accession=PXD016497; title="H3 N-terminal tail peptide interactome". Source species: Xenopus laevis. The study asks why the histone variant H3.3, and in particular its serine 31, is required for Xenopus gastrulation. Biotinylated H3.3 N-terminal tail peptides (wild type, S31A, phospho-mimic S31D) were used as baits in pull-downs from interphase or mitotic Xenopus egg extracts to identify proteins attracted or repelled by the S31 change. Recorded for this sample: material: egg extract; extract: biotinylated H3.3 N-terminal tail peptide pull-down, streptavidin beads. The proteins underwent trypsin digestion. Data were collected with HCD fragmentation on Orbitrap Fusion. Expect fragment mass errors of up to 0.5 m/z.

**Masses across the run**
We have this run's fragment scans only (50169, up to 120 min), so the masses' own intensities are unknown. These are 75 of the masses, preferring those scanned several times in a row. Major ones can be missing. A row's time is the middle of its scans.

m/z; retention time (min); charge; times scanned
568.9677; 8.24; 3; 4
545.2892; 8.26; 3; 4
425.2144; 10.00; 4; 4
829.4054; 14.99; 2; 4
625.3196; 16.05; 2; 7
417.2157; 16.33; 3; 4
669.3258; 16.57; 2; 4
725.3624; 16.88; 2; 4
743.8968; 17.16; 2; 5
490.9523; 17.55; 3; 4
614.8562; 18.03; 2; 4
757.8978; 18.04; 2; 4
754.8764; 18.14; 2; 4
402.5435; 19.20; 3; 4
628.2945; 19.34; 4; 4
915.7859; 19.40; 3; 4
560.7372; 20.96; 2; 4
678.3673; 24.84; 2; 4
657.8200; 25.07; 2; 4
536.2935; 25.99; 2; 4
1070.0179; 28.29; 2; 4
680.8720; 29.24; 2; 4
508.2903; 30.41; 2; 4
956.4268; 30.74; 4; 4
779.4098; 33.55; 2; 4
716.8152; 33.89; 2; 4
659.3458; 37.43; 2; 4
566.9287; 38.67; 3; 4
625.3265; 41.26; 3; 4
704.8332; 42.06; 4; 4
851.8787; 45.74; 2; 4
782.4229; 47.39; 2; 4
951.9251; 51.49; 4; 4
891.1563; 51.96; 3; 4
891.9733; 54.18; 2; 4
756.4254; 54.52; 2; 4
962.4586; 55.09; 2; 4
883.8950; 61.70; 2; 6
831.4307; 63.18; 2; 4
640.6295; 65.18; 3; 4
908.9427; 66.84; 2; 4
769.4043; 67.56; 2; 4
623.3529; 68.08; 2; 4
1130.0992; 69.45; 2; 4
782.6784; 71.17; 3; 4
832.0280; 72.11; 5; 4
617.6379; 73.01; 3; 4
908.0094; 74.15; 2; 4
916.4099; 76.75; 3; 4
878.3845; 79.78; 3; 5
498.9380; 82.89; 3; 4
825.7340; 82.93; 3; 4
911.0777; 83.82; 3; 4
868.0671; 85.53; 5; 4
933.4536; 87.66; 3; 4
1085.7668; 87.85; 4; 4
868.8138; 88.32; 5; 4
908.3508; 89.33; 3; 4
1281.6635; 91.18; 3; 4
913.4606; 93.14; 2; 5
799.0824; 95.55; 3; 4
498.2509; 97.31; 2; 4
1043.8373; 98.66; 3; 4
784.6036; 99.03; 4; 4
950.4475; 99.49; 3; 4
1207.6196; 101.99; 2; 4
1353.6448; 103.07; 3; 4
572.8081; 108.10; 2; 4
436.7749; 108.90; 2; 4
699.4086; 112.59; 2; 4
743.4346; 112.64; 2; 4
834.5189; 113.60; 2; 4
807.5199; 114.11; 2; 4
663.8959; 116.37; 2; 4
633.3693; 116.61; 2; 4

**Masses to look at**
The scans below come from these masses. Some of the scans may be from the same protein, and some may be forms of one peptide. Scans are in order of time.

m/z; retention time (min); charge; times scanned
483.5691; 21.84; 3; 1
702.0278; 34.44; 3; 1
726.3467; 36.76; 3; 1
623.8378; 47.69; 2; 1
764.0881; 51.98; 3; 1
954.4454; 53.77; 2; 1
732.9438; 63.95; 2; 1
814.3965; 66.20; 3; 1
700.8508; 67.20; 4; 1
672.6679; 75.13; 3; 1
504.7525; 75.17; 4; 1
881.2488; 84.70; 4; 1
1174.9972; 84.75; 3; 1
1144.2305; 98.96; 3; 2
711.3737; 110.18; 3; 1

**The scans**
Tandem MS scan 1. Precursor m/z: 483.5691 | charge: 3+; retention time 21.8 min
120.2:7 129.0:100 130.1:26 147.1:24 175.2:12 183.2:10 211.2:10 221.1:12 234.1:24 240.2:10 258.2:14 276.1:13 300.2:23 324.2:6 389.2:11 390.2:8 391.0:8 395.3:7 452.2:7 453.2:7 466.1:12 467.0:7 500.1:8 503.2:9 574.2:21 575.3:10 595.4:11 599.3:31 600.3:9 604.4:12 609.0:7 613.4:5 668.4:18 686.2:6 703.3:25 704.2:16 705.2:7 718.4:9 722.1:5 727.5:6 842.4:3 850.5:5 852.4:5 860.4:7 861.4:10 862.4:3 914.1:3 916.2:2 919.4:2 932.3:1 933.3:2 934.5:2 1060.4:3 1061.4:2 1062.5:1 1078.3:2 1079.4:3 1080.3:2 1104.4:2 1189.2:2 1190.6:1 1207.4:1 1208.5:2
Peaks accounted for:
ion	m/z
y1	120.2
y2	221.1
y7	703.3
y11	1190.6
ID: EEQEVMAGIQITT (55%)

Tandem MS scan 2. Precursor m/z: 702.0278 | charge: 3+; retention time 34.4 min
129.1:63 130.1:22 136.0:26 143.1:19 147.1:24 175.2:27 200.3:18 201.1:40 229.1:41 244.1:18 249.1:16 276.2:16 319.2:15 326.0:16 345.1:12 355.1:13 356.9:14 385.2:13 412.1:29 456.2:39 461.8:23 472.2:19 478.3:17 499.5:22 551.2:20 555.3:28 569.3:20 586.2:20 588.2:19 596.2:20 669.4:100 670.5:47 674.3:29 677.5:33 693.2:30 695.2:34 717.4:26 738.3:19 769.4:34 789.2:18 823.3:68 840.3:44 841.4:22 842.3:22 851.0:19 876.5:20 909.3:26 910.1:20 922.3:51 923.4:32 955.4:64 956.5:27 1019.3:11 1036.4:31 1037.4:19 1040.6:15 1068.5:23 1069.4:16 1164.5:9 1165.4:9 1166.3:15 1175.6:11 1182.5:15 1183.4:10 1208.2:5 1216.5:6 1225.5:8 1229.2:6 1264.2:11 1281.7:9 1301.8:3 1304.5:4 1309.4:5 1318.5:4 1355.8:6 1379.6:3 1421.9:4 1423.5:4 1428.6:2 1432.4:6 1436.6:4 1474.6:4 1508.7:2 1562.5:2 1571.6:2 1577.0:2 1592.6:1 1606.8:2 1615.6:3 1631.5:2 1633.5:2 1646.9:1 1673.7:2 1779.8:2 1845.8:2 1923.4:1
Peaks accounted for:
ion	m/z
y1	147.1
y3	319.2
y4	456.2
y5	569.3
y7	769.4
y7 2+	385.2
y8	840.3
y9	955.4
y9 2+	478.3
y10	1068.5
y10 3+	356.9
y11	1182.5
y12	1281.7
y14	1508.7
b2	229.1
b5	596.2
b6	695.2
b7	823.3
b7 2+	412.1
b8	922.3
b8 2+	461.8
b9	1036.4
y1-H2O	129.1
y5-H2O	551.2
y11-H2O	1164.5
b12-NH3	1318.5
a2	201.1
a13	1436.6
y8 13C	841.4
b8 13C	923.4
y9 13C	956.5
b9 13C	1037.4
y10 13C	1069.4
y11 13C	1183.4
ID: VEEHTVQVNLDAEALHTAK (99%)

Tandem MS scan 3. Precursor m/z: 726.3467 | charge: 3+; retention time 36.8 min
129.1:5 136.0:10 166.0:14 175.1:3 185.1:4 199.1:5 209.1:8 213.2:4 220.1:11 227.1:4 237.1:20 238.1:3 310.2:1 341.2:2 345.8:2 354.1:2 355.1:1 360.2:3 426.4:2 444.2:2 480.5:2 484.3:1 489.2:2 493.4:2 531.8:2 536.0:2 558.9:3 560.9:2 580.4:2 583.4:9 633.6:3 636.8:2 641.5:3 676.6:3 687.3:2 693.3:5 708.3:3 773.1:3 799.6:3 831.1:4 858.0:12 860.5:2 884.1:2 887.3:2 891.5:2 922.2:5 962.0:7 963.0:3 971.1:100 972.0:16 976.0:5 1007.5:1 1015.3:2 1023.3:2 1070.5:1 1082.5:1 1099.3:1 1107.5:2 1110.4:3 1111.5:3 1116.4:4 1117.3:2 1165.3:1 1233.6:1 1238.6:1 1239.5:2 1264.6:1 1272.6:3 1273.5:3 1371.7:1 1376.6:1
Peaks accounted for:
ion	m/z
y1	175.1
y3	360.2
y7	887.3
y9 2+	583.4
y14 2+	858.0
y16 2+	971.1
b2	237.1
y16-H2O 2+	962.0
b2-NH3	220.1
b11-H2O	1272.6
b11-H2O 2+	636.8
a2	209.1
immonium Y	136.0
b11-H2O 13C	1273.5
ID: VHPETGYIDYDRLEENAR (90%)

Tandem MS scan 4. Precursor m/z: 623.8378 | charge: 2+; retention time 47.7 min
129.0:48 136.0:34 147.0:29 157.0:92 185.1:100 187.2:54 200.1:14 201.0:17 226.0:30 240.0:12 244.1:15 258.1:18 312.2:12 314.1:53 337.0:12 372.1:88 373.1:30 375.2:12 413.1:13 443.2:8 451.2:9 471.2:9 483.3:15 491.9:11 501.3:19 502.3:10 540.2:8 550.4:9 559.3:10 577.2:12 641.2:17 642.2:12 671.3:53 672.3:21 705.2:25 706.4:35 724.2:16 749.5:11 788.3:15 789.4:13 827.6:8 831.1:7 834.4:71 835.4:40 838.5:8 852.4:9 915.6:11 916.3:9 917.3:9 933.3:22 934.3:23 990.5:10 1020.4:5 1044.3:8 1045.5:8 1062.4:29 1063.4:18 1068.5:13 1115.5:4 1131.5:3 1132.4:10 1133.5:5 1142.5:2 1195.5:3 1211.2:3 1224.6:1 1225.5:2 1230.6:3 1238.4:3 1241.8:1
Peaks accounted for:
ion	m/z
y1	147.0
y3	372.1
y4	501.3
y6	671.3
y7	834.4
y8	933.3
y9	1062.4
b2	185.1
b3	314.1
b4	413.1
y1-H2O	129.0
y2-NH3	258.1
y4-H2O	483.3
y9-NH3	1045.5
a2	157.0
immonium Y	136.0
y3 13C	373.1
y6 13C	672.3
y7 13C	835.4
y9 13C	1063.4
ID: ALEVYGLEPQK (99%)

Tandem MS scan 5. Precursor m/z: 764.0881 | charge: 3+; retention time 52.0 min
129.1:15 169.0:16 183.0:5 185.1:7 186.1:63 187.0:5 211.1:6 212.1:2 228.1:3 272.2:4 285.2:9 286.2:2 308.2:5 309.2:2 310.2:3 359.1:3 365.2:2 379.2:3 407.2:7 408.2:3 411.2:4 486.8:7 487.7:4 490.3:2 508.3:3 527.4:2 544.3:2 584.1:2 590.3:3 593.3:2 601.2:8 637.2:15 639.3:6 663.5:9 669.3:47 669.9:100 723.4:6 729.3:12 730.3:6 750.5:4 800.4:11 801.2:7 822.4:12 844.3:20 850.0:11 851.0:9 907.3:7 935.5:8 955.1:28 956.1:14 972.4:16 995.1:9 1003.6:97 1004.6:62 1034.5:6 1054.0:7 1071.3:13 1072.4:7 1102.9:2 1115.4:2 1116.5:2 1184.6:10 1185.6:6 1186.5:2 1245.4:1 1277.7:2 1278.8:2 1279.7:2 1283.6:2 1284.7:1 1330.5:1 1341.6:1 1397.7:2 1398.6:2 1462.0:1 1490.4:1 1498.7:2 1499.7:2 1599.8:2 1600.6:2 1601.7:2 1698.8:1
Peaks accounted for:
ion	m/z
y2	272.2
y3	359.1
y5	544.3
y6	601.2
y7	729.3
y8	844.3
y9	972.4
y9 2+	486.8
y10	1071.3
y11	1184.6
y11 2+	593.3
y12	1283.6
y13	1397.7
y14	1498.7
y15	1599.8
y15 2+	800.4
y16	1698.8
y16 2+	850.0
y18 2+	955.1
y18 3+	637.2
y19 2+	1003.6
y19 3+	669.3
b2	186.1
b3	285.2
b2-NH3	169.0
y19-H2O 3+ or a7	663.5
y7 13C	730.3
y10 13C	1072.4
y11 13C	1185.6
y12 13C	1284.7
y13 13C	1398.6
y14 13C	1499.7
y15 13C	1600.6
ID: GQVPPLVTTNVLVKDQGNASPR (99%)

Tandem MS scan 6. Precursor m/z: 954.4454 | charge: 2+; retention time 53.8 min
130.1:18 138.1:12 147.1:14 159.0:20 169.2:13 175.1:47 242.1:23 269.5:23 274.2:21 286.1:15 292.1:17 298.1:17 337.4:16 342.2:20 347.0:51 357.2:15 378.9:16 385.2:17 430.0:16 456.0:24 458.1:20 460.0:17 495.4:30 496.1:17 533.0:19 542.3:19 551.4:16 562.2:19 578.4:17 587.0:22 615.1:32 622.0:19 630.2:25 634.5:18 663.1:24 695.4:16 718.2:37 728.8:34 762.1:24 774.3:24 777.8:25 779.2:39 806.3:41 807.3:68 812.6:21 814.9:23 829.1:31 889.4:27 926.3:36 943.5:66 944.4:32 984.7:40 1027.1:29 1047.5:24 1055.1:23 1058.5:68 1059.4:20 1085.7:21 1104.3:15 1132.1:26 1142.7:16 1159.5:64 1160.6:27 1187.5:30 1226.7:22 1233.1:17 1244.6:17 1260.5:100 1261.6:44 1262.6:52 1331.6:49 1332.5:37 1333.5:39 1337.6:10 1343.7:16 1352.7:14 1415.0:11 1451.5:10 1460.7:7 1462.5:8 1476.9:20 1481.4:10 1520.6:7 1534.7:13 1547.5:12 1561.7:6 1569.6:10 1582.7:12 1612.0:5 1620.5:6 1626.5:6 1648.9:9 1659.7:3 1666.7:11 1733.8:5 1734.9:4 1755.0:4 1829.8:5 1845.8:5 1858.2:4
Peaks accounted for:
ion	m/z
y1	175.1
y4	458.1
y8	943.5
y9	1058.5
y10	1159.5
y11	1260.5
y12	1331.6
y13	1460.7
y14	1561.7
b4	347.0
b16	1620.5
y15-NH3	1659.7
b5-H2O	430.0
b7-H2O	630.2
a2	147.1
y8 13C	944.4
y9 13C	1059.4
y10 13C	1160.6
y11 13C	1261.6
y12 13C	1332.5
ID: SSGDTEATTDNLEEGLIR (99%)

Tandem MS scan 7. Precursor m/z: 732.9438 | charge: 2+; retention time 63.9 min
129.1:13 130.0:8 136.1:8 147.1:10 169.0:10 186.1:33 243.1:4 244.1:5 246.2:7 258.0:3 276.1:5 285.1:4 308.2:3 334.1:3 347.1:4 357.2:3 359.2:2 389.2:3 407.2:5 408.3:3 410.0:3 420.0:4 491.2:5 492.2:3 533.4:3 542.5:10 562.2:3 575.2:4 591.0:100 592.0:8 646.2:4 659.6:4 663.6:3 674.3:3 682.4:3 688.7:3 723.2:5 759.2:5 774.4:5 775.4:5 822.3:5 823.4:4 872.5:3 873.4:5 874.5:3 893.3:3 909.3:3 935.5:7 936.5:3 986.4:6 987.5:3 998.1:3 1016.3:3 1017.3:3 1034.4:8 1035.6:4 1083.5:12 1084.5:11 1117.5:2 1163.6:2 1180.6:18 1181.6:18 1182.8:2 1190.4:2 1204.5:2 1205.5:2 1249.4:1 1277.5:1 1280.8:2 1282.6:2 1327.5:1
Compared with scan 5, this peptide measures about 825.37 Da lighter. The peaks in common include that scan's b2 and b3. Moved by the same mass, divided by the ion's charge: scan 5's y9 to 147.1 (y1 here), y10 to 246.2 (y2 here), y11 to 359.2 (y3 here), y16 to 873.4 (y8 here), y18 2+ to 542.5 (y10 2+ here).
Peaks accounted for:
ion	m/z
y1	147.1
y2	246.2
y3	359.2
y8	873.4
y10	1083.5
y10 2+	542.5
y11	1180.6
y11 2+	591.0
b2	186.1
b3	285.1
y1-H2O	129.1
y11-NH3	1163.6
b2-NH3	169.0
b6-NH3	575.2
b7-NH3	674.3
y8 13C	874.5
ID: GQVPPLVTTNVLVK (99%)

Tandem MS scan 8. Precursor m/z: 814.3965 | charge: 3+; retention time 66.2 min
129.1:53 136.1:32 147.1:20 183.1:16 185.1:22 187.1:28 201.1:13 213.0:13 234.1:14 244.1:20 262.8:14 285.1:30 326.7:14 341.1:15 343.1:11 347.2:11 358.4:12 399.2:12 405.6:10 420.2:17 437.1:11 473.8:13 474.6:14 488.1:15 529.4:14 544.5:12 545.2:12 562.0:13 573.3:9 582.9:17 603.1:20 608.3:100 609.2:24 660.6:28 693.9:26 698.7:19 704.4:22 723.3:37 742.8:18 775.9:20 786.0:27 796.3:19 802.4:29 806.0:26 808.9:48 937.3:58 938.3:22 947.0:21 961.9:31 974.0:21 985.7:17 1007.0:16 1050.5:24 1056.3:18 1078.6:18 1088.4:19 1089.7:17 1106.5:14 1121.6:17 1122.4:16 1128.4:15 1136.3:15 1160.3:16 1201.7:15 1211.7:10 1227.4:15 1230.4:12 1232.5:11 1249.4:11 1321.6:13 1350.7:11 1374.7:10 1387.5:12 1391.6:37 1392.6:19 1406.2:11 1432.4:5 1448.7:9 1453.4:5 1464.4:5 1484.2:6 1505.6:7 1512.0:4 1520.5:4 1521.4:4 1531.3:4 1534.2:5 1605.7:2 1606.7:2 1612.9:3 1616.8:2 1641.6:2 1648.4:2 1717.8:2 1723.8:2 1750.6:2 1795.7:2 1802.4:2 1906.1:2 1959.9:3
Peaks accounted for:
ion	m/z
y1	147.1
y2	234.1
y5	608.3
y6	723.3
y8	937.3
y9	1050.5
y10	1121.6
y12	1321.6
y18 2+	961.9
y21 2+	1136.3
b3	285.1
b14	1391.6
b16	1605.7
y1-H2O	129.1
b12-NH3	1232.5
a4	420.2
immonium Y	136.1
y5 13C	609.2
y8 13C	938.3
b14 13C	1392.6
b16 13C	1606.7
ID: LGNYAGAVRDCEAAITIDPNYSK (99%)

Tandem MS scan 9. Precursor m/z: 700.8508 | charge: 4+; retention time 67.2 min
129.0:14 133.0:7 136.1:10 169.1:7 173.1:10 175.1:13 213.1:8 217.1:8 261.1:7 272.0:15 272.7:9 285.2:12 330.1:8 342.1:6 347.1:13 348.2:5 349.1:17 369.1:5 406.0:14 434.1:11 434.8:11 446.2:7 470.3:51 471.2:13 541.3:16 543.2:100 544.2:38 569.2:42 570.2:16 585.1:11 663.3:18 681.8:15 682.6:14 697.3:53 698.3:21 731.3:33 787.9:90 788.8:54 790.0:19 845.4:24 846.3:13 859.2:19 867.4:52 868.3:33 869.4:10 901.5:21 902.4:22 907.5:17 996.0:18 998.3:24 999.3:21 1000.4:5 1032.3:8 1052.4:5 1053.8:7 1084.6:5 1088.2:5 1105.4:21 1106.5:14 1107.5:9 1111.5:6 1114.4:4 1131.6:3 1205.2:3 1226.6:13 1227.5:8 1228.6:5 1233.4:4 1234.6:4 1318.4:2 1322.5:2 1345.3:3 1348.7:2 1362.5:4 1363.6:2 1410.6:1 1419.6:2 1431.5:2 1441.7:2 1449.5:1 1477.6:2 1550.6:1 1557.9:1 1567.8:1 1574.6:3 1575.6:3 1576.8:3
Peaks accounted for:
ion	m/z
y1	175.1
y3	347.1
y4	446.2
y5	543.2
y5 2+	272.0
y7	731.3
y8	859.2
y10	1105.4
y11	1233.4
y12	1362.5
y12 2+	681.8
y13	1477.6
y14	1574.6
y14 2+	787.9
y15 2+	845.4
y16 2+	902.4
y18 2+	996.0
y19 2+	1052.4
b4	470.3
b5	569.2
b5 2+	285.2
b6	697.3
b6 2+	349.1
b7 2+	406.0
b8	867.4
b8 2+	434.1
b9	998.3
b10	1111.5
b11	1226.6
y3-NH3	330.1
a1	129.0
a5	541.3
b4 13C	471.2
y5 13C	544.2
b5 13C	570.2
b6 13C	698.3
b8 13C	868.3
y10 13C	1106.5
y12 13C	1363.6
y14 13C	1575.6
ID: RELAVQLGMLDPDEKDMQGMPVTAR (99%)

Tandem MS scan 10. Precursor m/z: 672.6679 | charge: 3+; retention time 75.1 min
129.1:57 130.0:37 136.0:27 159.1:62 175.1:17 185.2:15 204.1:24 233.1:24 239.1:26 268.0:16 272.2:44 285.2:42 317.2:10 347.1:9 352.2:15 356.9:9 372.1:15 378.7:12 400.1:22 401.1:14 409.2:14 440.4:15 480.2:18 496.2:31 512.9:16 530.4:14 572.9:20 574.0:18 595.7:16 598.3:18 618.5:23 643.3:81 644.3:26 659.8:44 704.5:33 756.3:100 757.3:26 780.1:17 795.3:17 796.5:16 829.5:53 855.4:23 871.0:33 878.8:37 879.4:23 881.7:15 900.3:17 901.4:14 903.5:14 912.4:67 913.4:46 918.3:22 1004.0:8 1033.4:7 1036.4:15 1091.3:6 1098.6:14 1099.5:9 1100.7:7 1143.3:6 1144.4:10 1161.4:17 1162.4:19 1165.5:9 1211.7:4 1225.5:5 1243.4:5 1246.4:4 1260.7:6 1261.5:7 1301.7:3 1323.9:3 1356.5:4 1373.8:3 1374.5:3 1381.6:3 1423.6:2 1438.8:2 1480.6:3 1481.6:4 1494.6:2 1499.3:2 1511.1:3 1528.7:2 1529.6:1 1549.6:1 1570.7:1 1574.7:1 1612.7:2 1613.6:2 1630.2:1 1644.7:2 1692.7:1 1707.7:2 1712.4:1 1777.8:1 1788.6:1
Peaks accounted for:
ion	m/z
y1	175.1
y2	272.2
y3	409.2
y4	496.2
y5	643.3
y6	756.3
y6 2+	378.7
y7	855.4
y8	912.4
y9	1098.6
y12	1356.5
b2	285.2
b3	400.1
b8	918.3
b10	1161.4
b11	1260.7
b12	1373.8
b2-NH3	268.0
b8-H2O	900.3
b10-NH3	1144.4
b11-NH3	1243.4
b14-H2O 2+	795.3
a3	372.1
immonium W	159.1
y5 13C	644.3
y6 13C	757.3
y8 13C	913.4
y9 13C	1099.5
ID: FHDFLGNSWGVLFSHPR (99%)

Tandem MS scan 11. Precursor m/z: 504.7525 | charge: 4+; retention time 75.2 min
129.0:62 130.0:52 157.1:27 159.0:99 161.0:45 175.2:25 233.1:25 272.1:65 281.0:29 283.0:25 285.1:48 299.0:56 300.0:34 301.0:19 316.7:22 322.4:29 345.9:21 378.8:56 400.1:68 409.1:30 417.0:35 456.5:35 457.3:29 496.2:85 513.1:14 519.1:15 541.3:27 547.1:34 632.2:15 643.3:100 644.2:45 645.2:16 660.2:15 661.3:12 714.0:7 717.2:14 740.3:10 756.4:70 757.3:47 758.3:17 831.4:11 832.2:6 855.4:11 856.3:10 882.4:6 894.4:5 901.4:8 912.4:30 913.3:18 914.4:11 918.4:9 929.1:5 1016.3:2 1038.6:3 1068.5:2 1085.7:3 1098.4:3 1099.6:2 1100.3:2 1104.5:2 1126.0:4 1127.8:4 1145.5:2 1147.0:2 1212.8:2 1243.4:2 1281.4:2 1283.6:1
The same neutral mass as scan 10, in a different charge state and at about the same time. The peaks in common include scan 10's y3, y4, y5, y6, y6 2+, y7, y8 and y9.
Peaks accounted for:
ion	m/z
y1	175.2
y2	272.1
y3	409.1
y4	496.2
y5	643.3
y5 2+	322.4
y6	756.4
y6 2+	378.8
y7	855.4
y8	912.4
y8 2+	456.5
y9	1098.4
b2	285.1
b3	400.1
b4	547.1
b5	660.2
b6	717.2
b7	831.4
b8	918.4
b9	1104.5
y1-H2O	157.1
y8-H2O	894.4
b8-NH3	901.4
b11-NH3	1243.4
a4	519.1
a5	632.2
immonium W	159.0
y5 13C	644.2
b7 13C	832.2
y8 13C	913.3
ID: FHDFLGNSWGVLFSHPR (99%)

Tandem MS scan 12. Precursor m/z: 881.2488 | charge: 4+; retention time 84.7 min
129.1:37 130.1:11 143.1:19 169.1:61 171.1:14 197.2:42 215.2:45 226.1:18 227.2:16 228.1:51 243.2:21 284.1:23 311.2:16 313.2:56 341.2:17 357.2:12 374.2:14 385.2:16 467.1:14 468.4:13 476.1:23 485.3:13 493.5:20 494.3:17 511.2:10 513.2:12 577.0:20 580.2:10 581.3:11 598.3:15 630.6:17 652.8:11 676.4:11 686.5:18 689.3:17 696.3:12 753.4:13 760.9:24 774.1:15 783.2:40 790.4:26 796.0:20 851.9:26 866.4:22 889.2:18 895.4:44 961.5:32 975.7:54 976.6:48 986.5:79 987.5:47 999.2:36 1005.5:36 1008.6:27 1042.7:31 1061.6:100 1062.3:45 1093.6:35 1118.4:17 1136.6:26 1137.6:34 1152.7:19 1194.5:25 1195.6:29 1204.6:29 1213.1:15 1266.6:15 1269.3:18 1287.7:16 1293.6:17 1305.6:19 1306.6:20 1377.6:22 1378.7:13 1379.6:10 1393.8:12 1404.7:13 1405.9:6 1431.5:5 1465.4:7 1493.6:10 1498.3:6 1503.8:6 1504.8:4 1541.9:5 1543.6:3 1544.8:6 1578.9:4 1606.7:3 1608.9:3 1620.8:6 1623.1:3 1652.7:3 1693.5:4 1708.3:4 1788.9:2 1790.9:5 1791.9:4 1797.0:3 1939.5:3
Peaks accounted for:
ion	m/z
y4	476.1
y5	577.0
y6	676.4
y7	790.4
y8	889.2
y9	986.5
y11	1204.6
y12	1305.6
y13	1404.7
y14	1503.8
y17	1788.9
y17 2+	895.4
y21 2+	1093.6
y28 3+	975.7
y29 3+	1008.6
y30 3+	1042.7
y31 3+	1061.6
b2	171.1
b3	228.1
b4	341.2
b7	598.3
b15	1393.8
y1-H2O	129.1
y3-H2O	357.2
y12-H2O	1287.7
b7-H2O	580.2
a2	143.1
a4	313.2
y9 13C	987.5
y12 13C	1306.6
y13 13C	1405.9
y14 13C	1504.8
ID: IGGIGTVPVGRVETGVIKPGMVVTFAPVNVTTEVK (50%) or IGGIGTVPVGRVETGVLKPGMVVTFAPVNVTTEVK (50%)
The sequence fits with Ile and with Leu.

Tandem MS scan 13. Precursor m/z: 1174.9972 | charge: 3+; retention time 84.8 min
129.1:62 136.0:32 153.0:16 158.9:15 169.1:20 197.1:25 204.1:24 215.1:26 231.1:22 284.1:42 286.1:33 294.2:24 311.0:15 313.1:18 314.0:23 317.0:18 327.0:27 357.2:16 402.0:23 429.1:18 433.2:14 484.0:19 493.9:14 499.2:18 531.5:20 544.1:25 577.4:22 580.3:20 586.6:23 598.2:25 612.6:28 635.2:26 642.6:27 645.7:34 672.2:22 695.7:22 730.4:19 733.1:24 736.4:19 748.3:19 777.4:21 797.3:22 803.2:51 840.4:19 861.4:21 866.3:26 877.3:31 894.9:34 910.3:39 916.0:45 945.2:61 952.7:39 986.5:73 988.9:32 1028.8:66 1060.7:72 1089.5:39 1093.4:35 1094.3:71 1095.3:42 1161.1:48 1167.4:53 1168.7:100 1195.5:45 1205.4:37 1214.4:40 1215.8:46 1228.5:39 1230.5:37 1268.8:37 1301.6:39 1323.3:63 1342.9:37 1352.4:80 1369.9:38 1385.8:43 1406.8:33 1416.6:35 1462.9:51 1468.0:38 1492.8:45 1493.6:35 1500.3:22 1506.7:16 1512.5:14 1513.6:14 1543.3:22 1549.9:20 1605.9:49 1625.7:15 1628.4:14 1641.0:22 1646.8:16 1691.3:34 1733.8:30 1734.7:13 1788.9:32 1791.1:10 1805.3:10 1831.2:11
Peaks accounted for:
ion	m/z
y5	577.4
y9	986.5
y9 2+	493.9
y17	1788.9
y17 2+	894.9
y26 3+	910.3
y28 2+	1462.9
y29 2+	1512.5
b6	499.2
b7	598.2
b16	1492.8
b17	1605.9
b19	1831.2
b19 2+	916.0
b26 2+	1268.8
y1-H2O	129.1
y3-H2O	357.2
b2-H2O	153.0
b7-H2O	580.3
y21 2+ or b33 3+	1093.4
prec-H2O 3+	1168.7
b16 13C	1493.6
ID: IGGIGTVPVGRVETGVIKPGMVVTFAPVNVTTEVK as its M+1 isotope (45%) or IGGIGTVPVGRVETGVLKPGMVVTFAPVNVTTEVK as its M+1 isotope (45%)
The sequence fits with Ile and with Leu.

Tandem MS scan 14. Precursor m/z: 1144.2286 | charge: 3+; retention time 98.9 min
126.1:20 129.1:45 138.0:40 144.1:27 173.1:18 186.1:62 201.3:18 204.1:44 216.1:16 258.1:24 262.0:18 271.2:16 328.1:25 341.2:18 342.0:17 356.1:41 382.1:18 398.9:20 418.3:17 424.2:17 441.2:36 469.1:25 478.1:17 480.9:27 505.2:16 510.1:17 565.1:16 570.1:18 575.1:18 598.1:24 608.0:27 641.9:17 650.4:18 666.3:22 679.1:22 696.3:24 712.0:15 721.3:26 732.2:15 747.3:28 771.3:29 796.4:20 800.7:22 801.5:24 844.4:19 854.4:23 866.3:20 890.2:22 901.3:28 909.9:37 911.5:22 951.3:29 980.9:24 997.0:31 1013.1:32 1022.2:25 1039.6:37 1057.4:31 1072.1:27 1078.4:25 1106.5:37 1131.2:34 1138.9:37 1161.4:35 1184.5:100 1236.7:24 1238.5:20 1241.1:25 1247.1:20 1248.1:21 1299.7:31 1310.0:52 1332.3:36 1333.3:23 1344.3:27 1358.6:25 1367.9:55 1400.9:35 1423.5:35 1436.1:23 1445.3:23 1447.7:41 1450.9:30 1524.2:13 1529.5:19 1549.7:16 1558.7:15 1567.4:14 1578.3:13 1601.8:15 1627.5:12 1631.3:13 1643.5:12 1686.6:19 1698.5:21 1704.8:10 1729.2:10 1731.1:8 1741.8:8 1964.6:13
Peaks accounted for:
ion	m/z
y2	262.0
y6	721.3
y10	1184.5
y14	1686.6
y16	1964.6
y17 2+	1039.6
y19 2+	1138.9
y23 2+	1332.3
y24 2+	1367.9
b2	129.1
b3	186.1
b5	356.1
b6	469.1
b8	696.3
b24 2+	1241.1
b14-H2O	1236.7
a4	271.2
a11	911.5
ID: AGGLGINLATADTVVIYDSDWNPHNDIQAFSR (99%)

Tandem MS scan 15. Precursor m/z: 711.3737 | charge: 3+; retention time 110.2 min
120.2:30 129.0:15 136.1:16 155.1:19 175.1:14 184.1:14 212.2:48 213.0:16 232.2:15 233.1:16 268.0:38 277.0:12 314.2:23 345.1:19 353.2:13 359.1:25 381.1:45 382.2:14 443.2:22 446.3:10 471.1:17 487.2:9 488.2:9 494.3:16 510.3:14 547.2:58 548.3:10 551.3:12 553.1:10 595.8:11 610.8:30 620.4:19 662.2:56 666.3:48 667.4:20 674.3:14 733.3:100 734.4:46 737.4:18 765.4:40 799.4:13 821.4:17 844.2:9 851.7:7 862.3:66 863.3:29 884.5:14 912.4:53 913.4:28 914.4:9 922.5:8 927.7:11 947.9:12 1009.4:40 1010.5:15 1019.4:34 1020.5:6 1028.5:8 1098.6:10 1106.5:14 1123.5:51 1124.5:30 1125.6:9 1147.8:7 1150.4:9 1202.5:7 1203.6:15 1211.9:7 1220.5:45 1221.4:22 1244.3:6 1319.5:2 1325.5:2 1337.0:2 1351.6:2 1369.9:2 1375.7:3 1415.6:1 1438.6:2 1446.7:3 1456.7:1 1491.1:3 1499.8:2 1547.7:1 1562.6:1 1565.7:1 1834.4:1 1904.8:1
Peaks accounted for:
ion	m/z
y1	175.1
y2	232.2
y3	345.1
y4	446.3
y5	547.2
y6	662.2
y7	733.3
y8	862.3
y11	1220.5
y11 2+	610.8
b2	155.1
b3	268.0
b4	381.1
b5	494.3
b6	551.3
b7	666.3
b8	765.4
b9	912.4
y11-H2O	1202.5
a4	353.2
a9	884.5
y10-H2O 2+ or b11-H2O 2+	553.1
b16 2+ or y8-H2O	844.2
y9 or b10	1009.4
b11-NH3 or y10-NH3	1106.5
b11 or y10	1123.5
b4 13C	382.2
y5 13C	548.3
b7 13C	667.4
y7 13C	734.4
y8 13C	863.3
b9 13C	913.4
y11 13C	1221.4
ID: PGILLGDVFPNFEADTTIGR (99%)

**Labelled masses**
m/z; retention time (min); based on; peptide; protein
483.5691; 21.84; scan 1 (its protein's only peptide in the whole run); EEQEVMAGIQITT (uncertain); ilf3-b, if the peptide is right (rests on one peptide)
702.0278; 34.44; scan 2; VEEHTVQVNLDAEALHTAK; krt18-a (or a close relative)
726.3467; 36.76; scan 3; VHPETGYIDYDRLEENAR; shmt1.L
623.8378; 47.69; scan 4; ALEVYGLEPQK; shmt1.L
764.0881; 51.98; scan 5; GQVPPLVTTNVLVKDQGNASPR; sec24c.S
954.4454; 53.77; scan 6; SSGDTEATTDNLEEGLIR; ckap4.L
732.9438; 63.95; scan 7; GQVPPLVTTNVLVK; sec24c.S
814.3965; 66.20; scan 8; LGNYAGAVRDCEAAITIDPNYSK; Small glutamine-rich tetratricopeptide repeat-containing protein alpha (A0A974E075)
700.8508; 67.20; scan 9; RELAVQLGMLDPDEKDMQGMPVTAR; prdx6.S
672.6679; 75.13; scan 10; FHDFLGNSWGVLFSHPR; prdx6.S
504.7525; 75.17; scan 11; FHDFLGNSWGVLFSHPR; prdx6.S
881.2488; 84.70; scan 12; IGGIGTVPVGRVETGVIKPGMVVTFAPVNVTTEVK (I or L uncertain); eef1as
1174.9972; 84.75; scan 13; IGGIGTVPVGRVETGVIKPGMVVTFAPVNVTTEVK as its M+1 isotope (I or L uncertain); eef1as
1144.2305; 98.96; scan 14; AGGLGINLATADTVVIYDSDWNPHNDIQAFSR; chd4.L
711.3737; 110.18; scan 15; PGILLGDVFPNFEADTTIGR; prdx6.S

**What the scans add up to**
- Scans 3 and 4: 2 peptides of Serine hydroxymethyltransferase (shmt1.L, Q8AVC0). These scans cover residues 101-111 and 175-192 of its 485 residues.
- Scans 5 and 7: 2 peptides of MGC80413 protein (sec24c.S, Q641I5). These scans cover residues 383-404 of its 1126 residues.
- Scans 9, 10, 11 and 15: 3 peptides of Peroxiredoxin-6 (prdx6.S, Q7SYQ4). These scans cover residues 2-21, 24-40 and 107-131 of its 224 residues.